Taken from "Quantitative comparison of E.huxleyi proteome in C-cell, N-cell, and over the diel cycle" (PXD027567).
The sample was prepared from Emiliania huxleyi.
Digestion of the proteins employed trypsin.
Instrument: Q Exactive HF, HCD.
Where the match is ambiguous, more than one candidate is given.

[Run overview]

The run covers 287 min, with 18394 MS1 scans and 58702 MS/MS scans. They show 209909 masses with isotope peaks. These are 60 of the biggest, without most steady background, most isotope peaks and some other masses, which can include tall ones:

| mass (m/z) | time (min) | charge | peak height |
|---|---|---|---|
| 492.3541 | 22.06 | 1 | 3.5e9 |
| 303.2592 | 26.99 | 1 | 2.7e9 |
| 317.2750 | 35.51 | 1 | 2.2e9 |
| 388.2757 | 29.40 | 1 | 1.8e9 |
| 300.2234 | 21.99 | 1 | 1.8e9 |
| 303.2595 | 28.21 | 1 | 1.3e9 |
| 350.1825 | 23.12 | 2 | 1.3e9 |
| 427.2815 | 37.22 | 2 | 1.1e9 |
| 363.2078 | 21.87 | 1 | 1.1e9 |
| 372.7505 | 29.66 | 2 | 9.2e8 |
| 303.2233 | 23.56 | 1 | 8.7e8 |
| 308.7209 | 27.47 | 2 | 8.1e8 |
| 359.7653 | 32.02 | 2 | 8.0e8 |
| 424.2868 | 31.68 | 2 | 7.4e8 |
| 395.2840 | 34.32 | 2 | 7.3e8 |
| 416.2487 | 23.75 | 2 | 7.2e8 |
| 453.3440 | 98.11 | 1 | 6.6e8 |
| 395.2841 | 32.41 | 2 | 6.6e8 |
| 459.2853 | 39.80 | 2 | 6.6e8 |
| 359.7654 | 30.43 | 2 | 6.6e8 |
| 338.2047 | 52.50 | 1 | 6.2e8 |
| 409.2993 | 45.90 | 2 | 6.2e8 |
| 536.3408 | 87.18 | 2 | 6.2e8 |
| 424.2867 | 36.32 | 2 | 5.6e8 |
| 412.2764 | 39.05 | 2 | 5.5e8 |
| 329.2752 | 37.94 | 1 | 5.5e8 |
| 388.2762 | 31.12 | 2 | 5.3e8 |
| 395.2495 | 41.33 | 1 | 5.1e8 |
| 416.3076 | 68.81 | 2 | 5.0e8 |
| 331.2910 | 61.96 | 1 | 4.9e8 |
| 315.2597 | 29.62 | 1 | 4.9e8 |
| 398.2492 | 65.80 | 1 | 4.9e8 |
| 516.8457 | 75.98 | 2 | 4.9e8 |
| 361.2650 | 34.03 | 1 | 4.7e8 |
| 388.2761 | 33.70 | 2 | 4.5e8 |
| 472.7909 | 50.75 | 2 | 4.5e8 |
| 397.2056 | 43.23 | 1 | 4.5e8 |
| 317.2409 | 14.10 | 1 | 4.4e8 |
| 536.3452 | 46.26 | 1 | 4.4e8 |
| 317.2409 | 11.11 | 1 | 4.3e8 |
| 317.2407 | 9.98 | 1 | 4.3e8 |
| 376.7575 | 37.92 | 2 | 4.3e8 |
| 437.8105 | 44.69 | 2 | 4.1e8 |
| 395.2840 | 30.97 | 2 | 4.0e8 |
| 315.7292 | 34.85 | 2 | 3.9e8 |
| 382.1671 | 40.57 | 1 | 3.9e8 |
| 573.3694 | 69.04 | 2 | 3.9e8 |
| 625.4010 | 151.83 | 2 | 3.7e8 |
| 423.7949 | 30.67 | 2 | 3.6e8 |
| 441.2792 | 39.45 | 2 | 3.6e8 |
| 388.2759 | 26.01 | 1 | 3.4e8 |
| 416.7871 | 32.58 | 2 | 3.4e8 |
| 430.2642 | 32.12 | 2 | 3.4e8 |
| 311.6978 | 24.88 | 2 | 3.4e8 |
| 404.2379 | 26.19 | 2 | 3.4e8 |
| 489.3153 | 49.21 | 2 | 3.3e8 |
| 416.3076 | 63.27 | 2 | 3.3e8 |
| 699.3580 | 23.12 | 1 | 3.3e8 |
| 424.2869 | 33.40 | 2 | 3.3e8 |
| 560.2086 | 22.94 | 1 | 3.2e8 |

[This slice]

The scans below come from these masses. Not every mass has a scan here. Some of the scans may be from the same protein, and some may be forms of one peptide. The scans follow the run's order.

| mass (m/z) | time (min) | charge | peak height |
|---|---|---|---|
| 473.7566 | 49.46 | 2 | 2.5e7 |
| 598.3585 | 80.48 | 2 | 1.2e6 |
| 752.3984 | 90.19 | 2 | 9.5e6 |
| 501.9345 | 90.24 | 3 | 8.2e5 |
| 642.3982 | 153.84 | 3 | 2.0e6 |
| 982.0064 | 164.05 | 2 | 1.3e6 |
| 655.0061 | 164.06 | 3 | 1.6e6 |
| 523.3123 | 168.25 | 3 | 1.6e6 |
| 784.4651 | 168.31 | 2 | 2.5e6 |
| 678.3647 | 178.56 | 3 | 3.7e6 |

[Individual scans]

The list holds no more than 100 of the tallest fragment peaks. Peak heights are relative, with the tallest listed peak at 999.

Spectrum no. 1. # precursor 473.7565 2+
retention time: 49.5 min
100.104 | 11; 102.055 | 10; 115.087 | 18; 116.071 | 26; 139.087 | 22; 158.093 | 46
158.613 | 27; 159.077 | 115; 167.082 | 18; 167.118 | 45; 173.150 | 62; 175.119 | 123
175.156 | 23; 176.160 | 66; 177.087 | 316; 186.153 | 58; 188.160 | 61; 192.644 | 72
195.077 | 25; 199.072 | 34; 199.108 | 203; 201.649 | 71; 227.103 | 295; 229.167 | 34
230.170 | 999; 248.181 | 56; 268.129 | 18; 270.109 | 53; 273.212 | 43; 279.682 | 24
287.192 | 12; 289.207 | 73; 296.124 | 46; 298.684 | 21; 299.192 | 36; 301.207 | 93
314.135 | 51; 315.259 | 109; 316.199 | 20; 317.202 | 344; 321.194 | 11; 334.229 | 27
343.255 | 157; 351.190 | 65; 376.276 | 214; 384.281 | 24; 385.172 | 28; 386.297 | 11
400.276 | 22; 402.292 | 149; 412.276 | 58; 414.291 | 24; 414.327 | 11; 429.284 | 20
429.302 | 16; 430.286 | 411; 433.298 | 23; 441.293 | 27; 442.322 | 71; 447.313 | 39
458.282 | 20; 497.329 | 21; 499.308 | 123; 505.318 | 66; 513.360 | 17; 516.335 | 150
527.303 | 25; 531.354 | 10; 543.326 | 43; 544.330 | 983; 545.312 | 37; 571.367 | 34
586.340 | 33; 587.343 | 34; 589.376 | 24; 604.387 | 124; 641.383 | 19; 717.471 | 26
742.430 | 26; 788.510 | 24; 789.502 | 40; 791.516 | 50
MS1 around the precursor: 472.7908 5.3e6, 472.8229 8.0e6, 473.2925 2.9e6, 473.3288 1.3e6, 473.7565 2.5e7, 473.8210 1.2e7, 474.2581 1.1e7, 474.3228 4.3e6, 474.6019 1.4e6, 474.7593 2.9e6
Fragment annotation: 230.17 tag ion, 544.33 b3, 430.29 b2, 317.20 b1, 177.09 y2, 516.34 a3, 402.29 a2, 159.08 y2-H2O, 289.21 a1, 412.28 b2-H2O, 314.14 internal-PES, 296.12 internal-PES-H2O, 385.17 y4-H2O, 527.30 b3-NH3, 641.38 b4, 102.06 imm E
Putative peptide: (tmt)-SINPESA (tentative, 40%)

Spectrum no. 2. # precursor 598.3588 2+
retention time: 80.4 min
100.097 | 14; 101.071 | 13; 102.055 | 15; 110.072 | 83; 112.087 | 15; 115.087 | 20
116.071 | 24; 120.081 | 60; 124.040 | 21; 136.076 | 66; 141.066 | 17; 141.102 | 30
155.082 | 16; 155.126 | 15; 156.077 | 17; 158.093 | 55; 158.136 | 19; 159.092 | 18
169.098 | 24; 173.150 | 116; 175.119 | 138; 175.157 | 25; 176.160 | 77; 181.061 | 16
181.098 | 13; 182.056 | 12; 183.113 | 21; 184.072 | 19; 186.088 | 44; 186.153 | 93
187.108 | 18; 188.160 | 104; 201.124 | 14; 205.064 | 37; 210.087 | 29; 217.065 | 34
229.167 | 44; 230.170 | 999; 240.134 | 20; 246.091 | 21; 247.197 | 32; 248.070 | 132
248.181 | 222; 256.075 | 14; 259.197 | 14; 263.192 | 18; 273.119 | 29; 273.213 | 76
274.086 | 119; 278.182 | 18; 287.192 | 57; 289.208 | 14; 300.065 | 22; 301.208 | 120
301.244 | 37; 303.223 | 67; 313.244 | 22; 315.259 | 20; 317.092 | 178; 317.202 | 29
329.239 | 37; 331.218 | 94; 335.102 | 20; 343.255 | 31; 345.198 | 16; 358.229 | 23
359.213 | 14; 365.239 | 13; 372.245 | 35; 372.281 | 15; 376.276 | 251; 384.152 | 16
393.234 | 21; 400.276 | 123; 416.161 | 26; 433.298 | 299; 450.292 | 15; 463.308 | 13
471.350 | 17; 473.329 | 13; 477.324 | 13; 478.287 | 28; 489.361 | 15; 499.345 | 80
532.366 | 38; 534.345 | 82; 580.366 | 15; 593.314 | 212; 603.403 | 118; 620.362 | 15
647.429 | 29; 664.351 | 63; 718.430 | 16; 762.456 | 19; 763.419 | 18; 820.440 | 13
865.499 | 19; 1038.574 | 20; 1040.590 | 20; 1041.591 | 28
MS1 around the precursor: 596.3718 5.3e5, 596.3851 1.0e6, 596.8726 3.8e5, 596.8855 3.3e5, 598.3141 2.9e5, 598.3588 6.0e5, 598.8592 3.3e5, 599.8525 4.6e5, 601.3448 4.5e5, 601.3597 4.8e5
Fragment annotation: 230.17 tag ion, 433.30 y2, 376.28 y1, 593.31 b3, 603.40 y4, 331.22 b1, 303.22 a1, 664.35 b4, 120.08 imm F, 532.37 y3, 478.29 b2, 865.50 y6, 763.42 b5, 718.43 y5, 450.29 a2, 820.44 b6
Putative peptide: (tmt)-TFDAVGK(tmt) (confident, 99%)

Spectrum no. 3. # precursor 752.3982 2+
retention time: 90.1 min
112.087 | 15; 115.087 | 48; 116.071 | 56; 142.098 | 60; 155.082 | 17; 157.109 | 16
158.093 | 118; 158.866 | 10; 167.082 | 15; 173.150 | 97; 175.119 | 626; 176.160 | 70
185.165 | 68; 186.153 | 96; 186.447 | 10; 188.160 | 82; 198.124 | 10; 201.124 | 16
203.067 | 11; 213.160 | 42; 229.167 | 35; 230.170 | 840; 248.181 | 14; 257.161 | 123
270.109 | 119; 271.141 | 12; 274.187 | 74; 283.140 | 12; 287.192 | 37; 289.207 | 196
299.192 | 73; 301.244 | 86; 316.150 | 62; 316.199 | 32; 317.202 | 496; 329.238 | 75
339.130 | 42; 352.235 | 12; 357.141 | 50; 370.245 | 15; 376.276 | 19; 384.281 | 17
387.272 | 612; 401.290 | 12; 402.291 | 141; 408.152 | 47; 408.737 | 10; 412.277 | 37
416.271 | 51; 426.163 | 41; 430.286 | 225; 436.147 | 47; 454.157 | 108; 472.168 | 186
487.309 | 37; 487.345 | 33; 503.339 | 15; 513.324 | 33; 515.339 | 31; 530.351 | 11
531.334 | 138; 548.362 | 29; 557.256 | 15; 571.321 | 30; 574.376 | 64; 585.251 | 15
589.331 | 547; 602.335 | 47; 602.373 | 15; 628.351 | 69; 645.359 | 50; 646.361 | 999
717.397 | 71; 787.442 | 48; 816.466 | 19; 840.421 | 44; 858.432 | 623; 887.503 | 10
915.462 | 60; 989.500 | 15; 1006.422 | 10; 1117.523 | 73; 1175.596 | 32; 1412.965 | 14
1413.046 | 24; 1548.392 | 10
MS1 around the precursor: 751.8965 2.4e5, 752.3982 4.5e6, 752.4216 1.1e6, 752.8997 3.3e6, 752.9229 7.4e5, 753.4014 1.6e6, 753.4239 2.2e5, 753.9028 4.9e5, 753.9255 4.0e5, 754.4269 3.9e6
Fragment annotation: 646.36 b4, 230.17 tag ion, 175.12 y1, 858.43 y8, 387.27 y3, 589.33 y5, 317.20 b1, 430.29 b2, 289.21 a1, 472.17 internal-PGDSD, 402.29 a2, 531.33 b3, 257.16 y2-NH3, 270.11 internal-DPG, 158.09 y1-NH3, 274.19 y2, 1117.52 b9, 628.35 b4-H2O, 185.17 internal-IV-CO, 316.15 internal-SDI, 915.46 b7, 357.14 internal-PGDS, 840.42 y8-H2O, 213.16 internal-IV, 412.28 b2-H2O, 513.32 b3-H2O, 571.32 y5-H2O, 155.08 internal-PG, 157.11 y1-H2O, 503.34 a3, 585.25 internal-PGDSDI, 370.25 y3-NH3, 112.09 imm R-NH3, 203.07 internal-DS
Putative peptide: (tmt)-SITDPGDSDIVR (confident, 99%)

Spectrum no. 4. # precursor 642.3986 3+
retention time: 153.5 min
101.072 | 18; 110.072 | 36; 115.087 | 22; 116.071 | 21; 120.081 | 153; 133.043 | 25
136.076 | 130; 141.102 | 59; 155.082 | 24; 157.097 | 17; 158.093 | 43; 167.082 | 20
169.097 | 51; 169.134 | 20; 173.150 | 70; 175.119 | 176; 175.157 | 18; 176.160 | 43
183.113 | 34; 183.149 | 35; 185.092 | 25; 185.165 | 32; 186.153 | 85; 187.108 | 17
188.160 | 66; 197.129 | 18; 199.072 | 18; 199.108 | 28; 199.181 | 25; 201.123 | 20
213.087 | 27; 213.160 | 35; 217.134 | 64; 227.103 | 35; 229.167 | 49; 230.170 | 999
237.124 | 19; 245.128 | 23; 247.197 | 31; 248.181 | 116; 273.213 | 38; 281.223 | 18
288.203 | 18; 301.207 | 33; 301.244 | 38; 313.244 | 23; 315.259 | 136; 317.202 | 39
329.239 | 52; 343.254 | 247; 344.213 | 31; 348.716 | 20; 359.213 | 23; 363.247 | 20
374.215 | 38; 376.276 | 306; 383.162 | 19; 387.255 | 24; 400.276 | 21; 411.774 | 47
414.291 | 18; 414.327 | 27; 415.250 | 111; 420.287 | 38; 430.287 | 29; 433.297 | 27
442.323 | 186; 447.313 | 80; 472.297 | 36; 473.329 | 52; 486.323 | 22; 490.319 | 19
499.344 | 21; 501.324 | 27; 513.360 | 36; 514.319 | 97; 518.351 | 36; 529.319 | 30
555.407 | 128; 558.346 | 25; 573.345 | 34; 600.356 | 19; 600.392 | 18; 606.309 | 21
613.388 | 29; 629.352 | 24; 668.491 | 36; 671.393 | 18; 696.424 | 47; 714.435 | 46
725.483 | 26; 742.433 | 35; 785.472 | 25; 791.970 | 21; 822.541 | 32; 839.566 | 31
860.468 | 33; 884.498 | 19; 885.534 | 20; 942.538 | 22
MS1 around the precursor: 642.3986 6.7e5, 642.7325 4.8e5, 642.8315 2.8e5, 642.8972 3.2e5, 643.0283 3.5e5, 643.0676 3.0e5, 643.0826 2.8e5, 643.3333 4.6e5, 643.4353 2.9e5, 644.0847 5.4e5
Fragment annotation: 230.17 tag ion, 376.28 y1, 343.25 b1, 442.32 b2, 315.26 a1, 555.41 b3, 411.77 y5-NH3^2, 420.29 y5^2, 668.49 b4, 742.43 y11^2, 822.54 y5-NH3, 839.57 y5, 414.33 a2, 725.48 y4-NH3, 133.04 imm C(cam), 629.35 y9^2, 791.97 y12^2, 363.25 y4-NH3^2
Putative peptide: (tmt)-LVLIGSNC(cam)PPLRK(tmt) (confident, 98%)

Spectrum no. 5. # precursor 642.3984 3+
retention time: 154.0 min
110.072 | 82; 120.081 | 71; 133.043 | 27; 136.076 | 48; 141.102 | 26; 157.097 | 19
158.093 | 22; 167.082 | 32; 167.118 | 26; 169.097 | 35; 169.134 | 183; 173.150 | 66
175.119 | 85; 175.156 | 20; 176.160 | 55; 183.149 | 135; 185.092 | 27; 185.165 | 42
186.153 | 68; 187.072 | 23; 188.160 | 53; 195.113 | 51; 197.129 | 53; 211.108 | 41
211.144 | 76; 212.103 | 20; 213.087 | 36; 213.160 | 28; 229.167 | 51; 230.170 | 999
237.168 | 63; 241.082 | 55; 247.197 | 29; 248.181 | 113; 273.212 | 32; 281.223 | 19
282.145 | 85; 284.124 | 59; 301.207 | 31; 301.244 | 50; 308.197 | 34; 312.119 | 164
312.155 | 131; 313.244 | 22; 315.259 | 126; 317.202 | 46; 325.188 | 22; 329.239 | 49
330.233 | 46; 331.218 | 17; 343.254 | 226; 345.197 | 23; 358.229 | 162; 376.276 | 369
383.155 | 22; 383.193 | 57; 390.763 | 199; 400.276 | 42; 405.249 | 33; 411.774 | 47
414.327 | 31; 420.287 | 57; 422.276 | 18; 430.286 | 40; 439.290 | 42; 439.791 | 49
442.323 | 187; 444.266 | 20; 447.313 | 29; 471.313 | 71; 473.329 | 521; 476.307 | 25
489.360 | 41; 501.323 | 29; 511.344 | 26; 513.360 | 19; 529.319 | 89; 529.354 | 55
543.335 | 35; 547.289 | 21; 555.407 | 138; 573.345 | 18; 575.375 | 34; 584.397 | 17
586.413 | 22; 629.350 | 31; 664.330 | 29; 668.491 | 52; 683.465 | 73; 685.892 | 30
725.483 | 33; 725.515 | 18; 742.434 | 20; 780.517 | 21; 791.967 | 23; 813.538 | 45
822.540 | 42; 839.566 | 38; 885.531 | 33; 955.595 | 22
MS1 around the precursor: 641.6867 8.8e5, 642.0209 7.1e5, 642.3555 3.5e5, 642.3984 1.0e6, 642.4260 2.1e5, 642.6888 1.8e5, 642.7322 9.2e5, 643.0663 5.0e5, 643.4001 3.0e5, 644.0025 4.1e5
Same precursor as scan 4. Shared peaks include that scan's b3, b4, y1, y5, y5^2, y9^2, y11^2 and y12^2.
Fragment annotation: 230.17 tag ion, 376.28 y1, 343.25 b1, 442.32 b2, 555.41 b3, 315.26 a1, 420.29 y5^2, 668.49 b4, 411.77 y5-NH3^2, 822.54 y5-NH3, 839.57 y5, 308.20 internal-PPL, 725.48 y4-NH3, 414.33 a2, 629.35 y9^2, 685.89 y10^2, 133.04 imm C(cam), 791.97 y12^2, 742.43 y11^2, 725.52 b5
Putative peptide: (tmt)-LVLIGSNC(cam)PPLRK(tmt) (confident, 98%)

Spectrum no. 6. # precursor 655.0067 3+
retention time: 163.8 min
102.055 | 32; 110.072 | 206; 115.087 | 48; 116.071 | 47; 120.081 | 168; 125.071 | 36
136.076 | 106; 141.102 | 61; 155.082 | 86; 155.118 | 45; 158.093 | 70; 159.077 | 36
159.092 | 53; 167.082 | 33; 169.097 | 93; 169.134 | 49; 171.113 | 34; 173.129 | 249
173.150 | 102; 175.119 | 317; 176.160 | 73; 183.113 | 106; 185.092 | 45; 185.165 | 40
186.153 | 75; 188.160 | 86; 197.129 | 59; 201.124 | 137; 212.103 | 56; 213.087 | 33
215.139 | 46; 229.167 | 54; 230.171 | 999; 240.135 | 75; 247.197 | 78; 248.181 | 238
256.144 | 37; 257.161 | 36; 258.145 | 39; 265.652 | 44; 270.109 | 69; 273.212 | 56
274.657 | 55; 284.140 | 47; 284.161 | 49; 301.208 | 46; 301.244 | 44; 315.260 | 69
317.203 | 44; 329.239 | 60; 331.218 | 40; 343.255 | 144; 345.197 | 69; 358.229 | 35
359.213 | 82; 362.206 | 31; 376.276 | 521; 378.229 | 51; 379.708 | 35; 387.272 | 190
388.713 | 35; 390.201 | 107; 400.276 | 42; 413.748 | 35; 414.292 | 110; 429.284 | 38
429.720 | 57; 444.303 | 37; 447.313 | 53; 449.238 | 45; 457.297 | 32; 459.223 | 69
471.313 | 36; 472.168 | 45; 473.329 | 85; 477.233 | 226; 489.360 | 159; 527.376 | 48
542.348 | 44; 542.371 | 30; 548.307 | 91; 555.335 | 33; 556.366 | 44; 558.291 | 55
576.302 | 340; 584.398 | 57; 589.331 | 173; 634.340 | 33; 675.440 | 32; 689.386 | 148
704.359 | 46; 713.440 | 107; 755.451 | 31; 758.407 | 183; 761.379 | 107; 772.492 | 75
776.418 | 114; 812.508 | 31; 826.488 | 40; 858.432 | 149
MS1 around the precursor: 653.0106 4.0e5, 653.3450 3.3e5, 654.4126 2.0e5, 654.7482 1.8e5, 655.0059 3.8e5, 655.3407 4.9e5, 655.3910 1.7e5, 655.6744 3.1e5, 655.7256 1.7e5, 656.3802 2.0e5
Relative to scan 3, this peptide measures about 459.22 Da heavier. Shared peaks include that scan's y1, y3, y5 and y8. Shifted by that mass: that scan's b1 to 776.42 (b5 here).
Fragment annotation: 230.17 tag ion, 576.30 b3, 175.12 y1, 477.23 b2, 387.27 y3, 758.41 b5-H2O, 589.33 y5, 858.43 y8, 689.39 b4, 776.42 b5, 390.20 b1, 761.38 y7, 548.31 a3, 158.09 y1-NH3, 459.22 b2-H2O, 270.11 internal-DPG, 429.72 y8^2, 558.29 b3-H2O, 704.36 y6, 449.24 a2, 472.17 internal-PGDSD, 257.16 y2-NH3, 362.21 a1
Putative peptide: (tmt)-C(cam)SVLSITDPGDSDIVR (confident, 99%)

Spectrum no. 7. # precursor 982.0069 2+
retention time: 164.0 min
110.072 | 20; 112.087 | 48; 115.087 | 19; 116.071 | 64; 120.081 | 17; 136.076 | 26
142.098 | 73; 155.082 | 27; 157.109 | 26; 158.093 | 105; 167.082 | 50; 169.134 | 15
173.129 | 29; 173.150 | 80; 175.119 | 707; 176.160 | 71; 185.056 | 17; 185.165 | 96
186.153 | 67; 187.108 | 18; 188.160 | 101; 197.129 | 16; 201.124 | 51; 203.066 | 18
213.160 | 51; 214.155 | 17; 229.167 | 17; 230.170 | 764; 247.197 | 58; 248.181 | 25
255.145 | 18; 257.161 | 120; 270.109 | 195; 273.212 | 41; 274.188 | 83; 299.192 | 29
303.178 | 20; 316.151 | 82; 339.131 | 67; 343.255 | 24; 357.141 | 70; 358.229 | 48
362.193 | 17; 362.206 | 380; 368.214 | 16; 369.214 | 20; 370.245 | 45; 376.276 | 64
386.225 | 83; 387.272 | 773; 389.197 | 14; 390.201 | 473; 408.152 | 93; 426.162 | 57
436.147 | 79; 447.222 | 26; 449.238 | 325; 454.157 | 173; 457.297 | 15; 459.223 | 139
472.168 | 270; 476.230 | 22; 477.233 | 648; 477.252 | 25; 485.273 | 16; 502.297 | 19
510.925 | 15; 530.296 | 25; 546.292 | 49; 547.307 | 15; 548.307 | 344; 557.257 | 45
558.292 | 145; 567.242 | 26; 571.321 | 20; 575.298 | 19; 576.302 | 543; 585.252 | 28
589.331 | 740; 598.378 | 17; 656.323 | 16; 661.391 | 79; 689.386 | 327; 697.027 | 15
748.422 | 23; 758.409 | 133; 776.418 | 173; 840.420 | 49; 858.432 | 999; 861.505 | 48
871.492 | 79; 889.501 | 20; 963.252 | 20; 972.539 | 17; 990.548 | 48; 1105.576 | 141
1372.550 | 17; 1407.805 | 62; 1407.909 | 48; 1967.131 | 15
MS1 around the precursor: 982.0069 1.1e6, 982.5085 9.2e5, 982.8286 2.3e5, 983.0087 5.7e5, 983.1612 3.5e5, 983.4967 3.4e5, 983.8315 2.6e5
Same neutral mass as scan 6, at another charge and at about the same time. The peaks in common include that scan's b2, b3, b4, b5, y1, y3, y5 and y8.
Fragment annotation: 858.43 y8, 387.27 y3, 230.17 tag ion, 589.33 y5, 175.12 y1, 477.23 b2, 576.30 b3, 390.20 b1, 362.21 a1, 548.31 a3, 689.39 b4, 449.24 a2, 472.17 internal-PGDSD, 270.11 internal-DPG, 776.42 b5, 558.29 b3-H2O, 1105.58 b8, 459.22 b2-H2O, 758.41 b5-H2O, 257.16 y2-NH3, 158.09 y1-NH3, 185.17 internal-VL-CO, 274.19 y2, 316.15 internal-SDI, 661.39 a4, 871.49 b6-H2O, 357.14 internal-PGDS, 213.16 internal-VL, 201.12 internal-LS, 840.42 y8-H2O, 990.55 b7, 112.09 imm R-NH3, 861.51 a6, 370.25 y3-NH3, 173.13 internal-LS-CO, 585.25 internal-PGDSDI, 155.08 internal-PG, 157.11 y1-H2O, 748.42 a5, 889.50 b6, 571.32 y5-H2O, 502.30 y4, 187.11 internal-SV, 203.07 internal-DS, 972.54 b7-H2O, 185.06 internal-DS-H2O, 485.27 y4-NH3
Putative peptide: (tmt)-C(cam)SVLSITDPGDSDIVR (confident, 99%)

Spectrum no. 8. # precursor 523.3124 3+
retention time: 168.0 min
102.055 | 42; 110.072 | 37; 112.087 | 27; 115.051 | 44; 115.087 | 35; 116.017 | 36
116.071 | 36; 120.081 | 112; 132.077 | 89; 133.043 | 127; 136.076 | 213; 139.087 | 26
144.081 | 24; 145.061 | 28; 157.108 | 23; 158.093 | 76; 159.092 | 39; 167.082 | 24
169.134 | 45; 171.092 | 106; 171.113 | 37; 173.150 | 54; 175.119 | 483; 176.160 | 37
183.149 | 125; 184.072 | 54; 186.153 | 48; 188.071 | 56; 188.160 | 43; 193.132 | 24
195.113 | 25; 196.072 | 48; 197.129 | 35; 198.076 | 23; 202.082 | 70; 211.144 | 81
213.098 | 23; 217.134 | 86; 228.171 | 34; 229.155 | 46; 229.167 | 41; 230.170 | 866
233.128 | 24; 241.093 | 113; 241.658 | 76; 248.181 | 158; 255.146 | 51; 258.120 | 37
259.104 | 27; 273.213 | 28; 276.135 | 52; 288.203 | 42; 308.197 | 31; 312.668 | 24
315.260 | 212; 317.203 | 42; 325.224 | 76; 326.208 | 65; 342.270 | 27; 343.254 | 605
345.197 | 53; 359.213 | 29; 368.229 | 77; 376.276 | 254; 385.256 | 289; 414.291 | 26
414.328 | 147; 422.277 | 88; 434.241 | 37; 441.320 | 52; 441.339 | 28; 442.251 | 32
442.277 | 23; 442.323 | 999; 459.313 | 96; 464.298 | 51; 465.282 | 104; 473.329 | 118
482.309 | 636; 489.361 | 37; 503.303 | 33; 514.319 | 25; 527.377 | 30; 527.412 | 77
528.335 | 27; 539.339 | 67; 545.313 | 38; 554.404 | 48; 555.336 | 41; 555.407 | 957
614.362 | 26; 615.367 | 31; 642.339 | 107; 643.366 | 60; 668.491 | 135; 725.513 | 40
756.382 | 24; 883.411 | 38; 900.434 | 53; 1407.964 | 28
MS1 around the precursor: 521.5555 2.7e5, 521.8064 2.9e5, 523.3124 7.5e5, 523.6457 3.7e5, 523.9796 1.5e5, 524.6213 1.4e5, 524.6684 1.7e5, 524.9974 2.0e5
Compared with scan 5, this peptide measures about 357.26 Da lighter. The peaks in common include that scan's b1, b2, b3, b4 and b5. Shifted by that mass, divided by the ion's charge: scan 5's y5 to 482.31 (y4 here), y5^2 to 241.66 (y4^2 here).
Fragment annotation: 442.32 b2, 555.41 b3, 230.17 tag ion, 482.31 y4, 343.25 b1, 175.12 y1, 385.26 y3, 315.26 a1, 414.33 a2, 668.49 b4, 133.04 imm C(cam), 183.15 internal-PL-CO, 241.09 internal-GSN-H2O, 642.34 y5, 465.28 y4-NH3, 211.14 internal-PL, 368.23 y3-NH3, 527.41 a3, 241.66 y4^2, 158.09 y1-NH3, 202.08 internal-SN, 184.07 internal-SN-H2O, 900.43 y8, 464.30 y4-H2O, 288.20 y2, 725.51 b5, 883.41 y8-NH3, 171.11 internal-IG, 308.20 internal-PPL, 145.06 internal-GS, 259.10 internal-GSN, 112.09 imm R-NH3, 195.11 internal-PP, 756.38 y6, 193.13 y3^2, 157.11 y1-H2O
Putative peptide: (tmt)-LVLIGSNC(cam)PPLR (confident, 99%)

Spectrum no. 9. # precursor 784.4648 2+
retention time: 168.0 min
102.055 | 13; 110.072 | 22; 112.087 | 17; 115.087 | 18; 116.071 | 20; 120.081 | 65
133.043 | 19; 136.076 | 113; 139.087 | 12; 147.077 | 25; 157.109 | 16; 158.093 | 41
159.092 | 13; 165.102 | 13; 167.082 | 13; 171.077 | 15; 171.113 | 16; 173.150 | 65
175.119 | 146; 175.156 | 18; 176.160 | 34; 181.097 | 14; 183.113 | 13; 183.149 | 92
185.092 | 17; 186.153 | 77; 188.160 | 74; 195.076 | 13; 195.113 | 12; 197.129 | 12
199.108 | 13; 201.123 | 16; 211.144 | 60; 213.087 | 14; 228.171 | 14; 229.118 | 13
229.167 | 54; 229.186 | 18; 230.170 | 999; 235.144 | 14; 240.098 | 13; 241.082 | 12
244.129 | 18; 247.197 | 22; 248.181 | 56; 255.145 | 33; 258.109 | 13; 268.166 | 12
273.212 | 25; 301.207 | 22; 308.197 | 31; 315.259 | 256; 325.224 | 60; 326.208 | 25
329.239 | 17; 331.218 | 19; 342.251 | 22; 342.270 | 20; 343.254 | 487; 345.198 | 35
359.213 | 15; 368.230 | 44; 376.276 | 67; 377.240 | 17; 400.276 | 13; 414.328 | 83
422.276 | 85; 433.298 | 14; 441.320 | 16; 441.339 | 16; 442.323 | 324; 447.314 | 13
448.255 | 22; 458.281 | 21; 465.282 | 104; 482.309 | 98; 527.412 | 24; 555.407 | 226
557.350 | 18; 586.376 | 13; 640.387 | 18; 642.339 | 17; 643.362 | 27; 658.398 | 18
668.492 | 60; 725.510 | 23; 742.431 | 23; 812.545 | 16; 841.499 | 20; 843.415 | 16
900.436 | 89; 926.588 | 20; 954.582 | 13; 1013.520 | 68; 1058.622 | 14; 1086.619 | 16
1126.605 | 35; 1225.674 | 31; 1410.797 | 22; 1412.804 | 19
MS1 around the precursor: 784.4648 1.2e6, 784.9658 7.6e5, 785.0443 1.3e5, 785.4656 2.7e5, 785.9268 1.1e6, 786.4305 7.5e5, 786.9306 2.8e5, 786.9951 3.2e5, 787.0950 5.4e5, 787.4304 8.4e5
The same neutral mass as scan 8, at another charge and at about the same time. The peaks in common include that scan's b2, b3, b4, b5, y1, y4, y5 and y8.
Fragment annotation: 230.17 tag ion, 343.25 b1, 442.32 b2, 315.26 a1, 555.41 b3, 175.12 y1, 465.28 y4-NH3, 482.31 y4, 183.15 internal-PL-CO, 900.44 y8, 414.33 a2, 1013.52 y9, 668.49 b4, 211.14 internal-PL, 368.23 y3-NH3, 158.09 y1-NH3, 1126.61 y10, 1225.67 y11, 308.20 internal-PPL, 527.41 a3, 725.51 b5, 926.59 b7, 133.04 imm C(cam), 642.34 y5, 112.09 imm R-NH3, 1086.62 b8, 843.42 y7, 812.55 b6, 157.11 y1-H2O, 171.11 internal-IG, 1058.62 a8, 195.11 internal-PP
Putative peptide: (tmt)-LVLIGSNC(cam)PPLR (confident, 99%)

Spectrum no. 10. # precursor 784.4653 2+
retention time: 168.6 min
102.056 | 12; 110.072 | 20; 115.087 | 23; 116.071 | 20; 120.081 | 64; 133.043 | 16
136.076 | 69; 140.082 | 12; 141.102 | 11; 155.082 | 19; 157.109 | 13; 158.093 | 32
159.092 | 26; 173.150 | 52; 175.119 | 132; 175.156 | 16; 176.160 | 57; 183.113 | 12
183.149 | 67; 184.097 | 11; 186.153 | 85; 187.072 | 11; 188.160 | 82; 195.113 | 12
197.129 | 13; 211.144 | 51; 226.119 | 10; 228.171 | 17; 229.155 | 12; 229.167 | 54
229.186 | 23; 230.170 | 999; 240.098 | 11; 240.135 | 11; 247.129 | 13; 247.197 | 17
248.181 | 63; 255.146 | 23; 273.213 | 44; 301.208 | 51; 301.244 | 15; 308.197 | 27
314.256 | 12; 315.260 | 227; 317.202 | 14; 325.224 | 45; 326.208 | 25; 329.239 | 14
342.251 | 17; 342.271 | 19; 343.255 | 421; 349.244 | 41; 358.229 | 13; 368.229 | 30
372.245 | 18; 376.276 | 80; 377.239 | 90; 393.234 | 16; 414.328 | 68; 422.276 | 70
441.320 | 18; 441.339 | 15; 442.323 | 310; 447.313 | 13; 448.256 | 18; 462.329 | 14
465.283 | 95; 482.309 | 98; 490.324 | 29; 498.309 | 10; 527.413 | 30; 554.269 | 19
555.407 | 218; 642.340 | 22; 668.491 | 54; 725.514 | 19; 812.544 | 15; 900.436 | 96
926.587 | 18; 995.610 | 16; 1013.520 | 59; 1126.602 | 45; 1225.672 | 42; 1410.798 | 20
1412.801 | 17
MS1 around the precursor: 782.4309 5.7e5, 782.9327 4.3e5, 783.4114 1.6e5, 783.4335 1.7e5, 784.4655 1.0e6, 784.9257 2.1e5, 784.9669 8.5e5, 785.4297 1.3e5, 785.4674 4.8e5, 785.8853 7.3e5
Same neutral mass as scan 8, in a different charge state. Recurring here: that scan's b2, b3, b4, b5, y1, y4, y5 and y8.
Fragment annotation: 230.17 tag ion, 343.26 b1, 442.32 b2, 315.26 a1, 555.41 b3, 175.12 y1, 482.31 y4, 900.44 y8, 465.28 y4-NH3, 414.33 a2, 183.15 internal-PL-CO, 1013.52 y9, 668.49 b4, 211.14 internal-PL, 1126.60 y10, 1225.67 y11, 158.09 y1-NH3, 368.23 y3-NH3, 527.41 a3, 308.20 internal-PPL, 642.34 y5, 725.51 b5, 926.59 b7, 133.04 imm C(cam), 812.54 b6, 157.11 y1-H2O, 195.11 internal-PP
Putative peptide: (tmt)-LVLIGSNC(cam)PPLR (confident, 99%)

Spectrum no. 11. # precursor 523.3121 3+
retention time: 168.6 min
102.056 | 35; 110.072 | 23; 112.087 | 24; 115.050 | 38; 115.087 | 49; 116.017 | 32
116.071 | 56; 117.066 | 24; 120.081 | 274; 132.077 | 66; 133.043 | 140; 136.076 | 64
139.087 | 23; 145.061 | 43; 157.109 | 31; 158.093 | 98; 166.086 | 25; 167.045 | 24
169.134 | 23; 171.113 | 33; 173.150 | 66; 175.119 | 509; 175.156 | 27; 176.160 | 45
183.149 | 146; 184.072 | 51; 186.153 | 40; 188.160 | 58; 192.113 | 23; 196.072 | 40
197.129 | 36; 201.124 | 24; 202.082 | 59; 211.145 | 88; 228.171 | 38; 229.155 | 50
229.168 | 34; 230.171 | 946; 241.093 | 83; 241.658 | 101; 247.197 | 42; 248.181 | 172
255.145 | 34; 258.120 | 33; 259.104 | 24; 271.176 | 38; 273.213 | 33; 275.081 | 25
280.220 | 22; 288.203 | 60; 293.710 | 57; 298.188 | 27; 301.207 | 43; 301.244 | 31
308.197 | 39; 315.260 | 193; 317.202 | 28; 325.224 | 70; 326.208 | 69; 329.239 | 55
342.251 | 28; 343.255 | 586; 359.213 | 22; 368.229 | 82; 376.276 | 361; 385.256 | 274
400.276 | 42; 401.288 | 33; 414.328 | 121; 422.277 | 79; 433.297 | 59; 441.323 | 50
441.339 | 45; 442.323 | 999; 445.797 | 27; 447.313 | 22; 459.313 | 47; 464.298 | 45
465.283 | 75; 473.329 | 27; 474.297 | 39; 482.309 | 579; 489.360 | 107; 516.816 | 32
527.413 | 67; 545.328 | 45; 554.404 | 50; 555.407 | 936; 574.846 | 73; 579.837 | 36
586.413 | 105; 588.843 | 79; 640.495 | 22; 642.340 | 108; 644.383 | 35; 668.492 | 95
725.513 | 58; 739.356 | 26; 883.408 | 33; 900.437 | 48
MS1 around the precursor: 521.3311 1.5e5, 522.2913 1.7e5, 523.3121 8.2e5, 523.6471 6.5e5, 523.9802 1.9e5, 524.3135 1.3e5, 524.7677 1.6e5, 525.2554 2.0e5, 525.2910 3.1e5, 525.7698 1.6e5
Same neutral mass as scan 9, in a different charge state. Shared peaks include that scan's b2, b3, b4, b5, y1, y4, y5 and y8.
Fragment annotation: 442.32 b2, 230.17 tag ion, 555.41 b3, 343.26 b1, 482.31 y4, 175.12 y1, 385.26 y3, 315.26 a1, 183.15 internal-PL-CO, 133.04 imm C(cam), 414.33 a2, 642.34 y5, 241.66 y4^2, 158.09 y1-NH3, 668.49 b4, 211.15 internal-PL, 241.09 internal-GSN-H2O, 368.23 y3-NH3, 465.28 y4-NH3, 527.41 a3, 288.20 y2, 202.08 internal-SN, 725.51 b5, 184.07 internal-SN-H2O, 900.44 y8, 464.30 y4-H2O, 145.06 internal-GS, 308.20 internal-PPL, 271.18 y2-NH3, 883.41 y8-NH3, 171.11 internal-IG, 157.11 y1-H2O, 739.36 y6-NH3, 275.08 internal-NC(cam), 112.09 imm R-NH3, 259.10 internal-GSN, 117.07 internal-GS-CO, 640.50 a4
Putative peptide: (tmt)-LVLIGSNC(cam)PPLR (confident, 99%)

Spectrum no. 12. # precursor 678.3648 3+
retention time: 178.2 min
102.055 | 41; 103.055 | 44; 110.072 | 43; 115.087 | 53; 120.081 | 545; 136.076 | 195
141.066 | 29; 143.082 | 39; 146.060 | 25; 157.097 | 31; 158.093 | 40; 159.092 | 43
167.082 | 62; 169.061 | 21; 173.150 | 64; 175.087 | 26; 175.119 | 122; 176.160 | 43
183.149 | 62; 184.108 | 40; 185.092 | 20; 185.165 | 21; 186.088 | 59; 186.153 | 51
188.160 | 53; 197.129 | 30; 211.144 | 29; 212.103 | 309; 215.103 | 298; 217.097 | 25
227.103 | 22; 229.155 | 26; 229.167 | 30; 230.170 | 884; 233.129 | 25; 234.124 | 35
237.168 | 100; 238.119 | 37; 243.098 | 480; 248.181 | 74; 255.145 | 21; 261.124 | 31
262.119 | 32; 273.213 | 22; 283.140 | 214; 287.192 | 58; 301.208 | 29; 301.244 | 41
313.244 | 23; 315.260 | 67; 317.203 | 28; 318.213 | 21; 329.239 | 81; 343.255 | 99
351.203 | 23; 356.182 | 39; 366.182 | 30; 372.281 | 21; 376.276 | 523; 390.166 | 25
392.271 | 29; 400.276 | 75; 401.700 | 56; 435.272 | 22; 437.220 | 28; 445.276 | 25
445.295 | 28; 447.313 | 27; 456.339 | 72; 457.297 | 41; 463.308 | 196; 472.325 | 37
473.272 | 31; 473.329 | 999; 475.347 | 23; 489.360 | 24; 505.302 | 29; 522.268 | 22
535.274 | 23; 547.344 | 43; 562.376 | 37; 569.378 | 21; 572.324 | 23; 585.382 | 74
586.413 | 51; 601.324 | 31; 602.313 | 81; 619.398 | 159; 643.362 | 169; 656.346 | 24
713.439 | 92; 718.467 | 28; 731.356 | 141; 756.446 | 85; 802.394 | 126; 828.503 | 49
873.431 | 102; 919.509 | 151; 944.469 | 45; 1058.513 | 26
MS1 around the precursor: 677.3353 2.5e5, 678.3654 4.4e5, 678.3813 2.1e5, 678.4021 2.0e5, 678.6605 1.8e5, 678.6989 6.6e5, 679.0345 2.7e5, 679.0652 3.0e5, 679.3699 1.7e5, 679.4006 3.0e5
Fragment annotation: nothing assigned
Putative peptide: no reliable match

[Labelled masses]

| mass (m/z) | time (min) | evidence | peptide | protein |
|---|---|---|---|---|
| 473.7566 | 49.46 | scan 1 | (tmt)-SINPESA (only a guess) | Ribosomal protein eL8/eL30/eS12/Gadd45 domain-containing protein (A0A7S3TY84), if the peptide is right |
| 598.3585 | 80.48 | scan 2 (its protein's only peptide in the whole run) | (tmt)-TFDAVGK(tmt) | Protein phosphatase (R1CJA3) (rests on one peptide) |
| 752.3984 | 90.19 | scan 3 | (tmt)-SITDPGDSDIVR | Ribosomal protein eL8/eL30/eS12/Gadd45 domain-containing protein (A0A7S3TY84) |
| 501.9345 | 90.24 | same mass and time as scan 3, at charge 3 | (tmt)-SITDPGDSDIVR | Ribosomal protein eL8/eL30/eS12/Gadd45 domain-containing protein (A0A7S3TY84) |
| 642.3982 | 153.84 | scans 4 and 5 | (tmt)-LVLIGSNC(cam)PPLRK(tmt) | Ribosomal protein eL8/eL30/eS12/Gadd45 domain-containing protein (A0A7S3TY84) |
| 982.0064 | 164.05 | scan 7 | (tmt)-C(cam)SVLSITDPGDSDIVR | Ribosomal protein eL8/eL30/eS12/Gadd45 domain-containing protein (A0A7S3TY84) |
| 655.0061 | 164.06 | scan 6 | (tmt)-C(cam)SVLSITDPGDSDIVR | Ribosomal protein eL8/eL30/eS12/Gadd45 domain-containing protein (A0A7S3TY84) |
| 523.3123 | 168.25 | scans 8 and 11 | (tmt)-LVLIGSNC(cam)PPLR | Ribosomal protein eL8/eL30/eS12/Gadd45 domain-containing protein (A0A7S3TY84) |
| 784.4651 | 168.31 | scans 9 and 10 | (tmt)-LVLIGSNC(cam)PPLR | Ribosomal protein eL8/eL30/eS12/Gadd45 domain-containing protein (A0A7S3TY84) |
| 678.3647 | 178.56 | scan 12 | not assigned | - |

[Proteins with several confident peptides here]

- Scans 3, 4, 5, 6, 7, 8, 9, 10 and 11: 4 peptides of Ribosomal protein eL8/eL30/eS12/Gadd45 domain-containing protein (EHUX00137_LOCUS46378, A0A7S3TY84). These scans cover residues 84-96 and 130-145 of its 152 residues. Scan 1 may belong here too.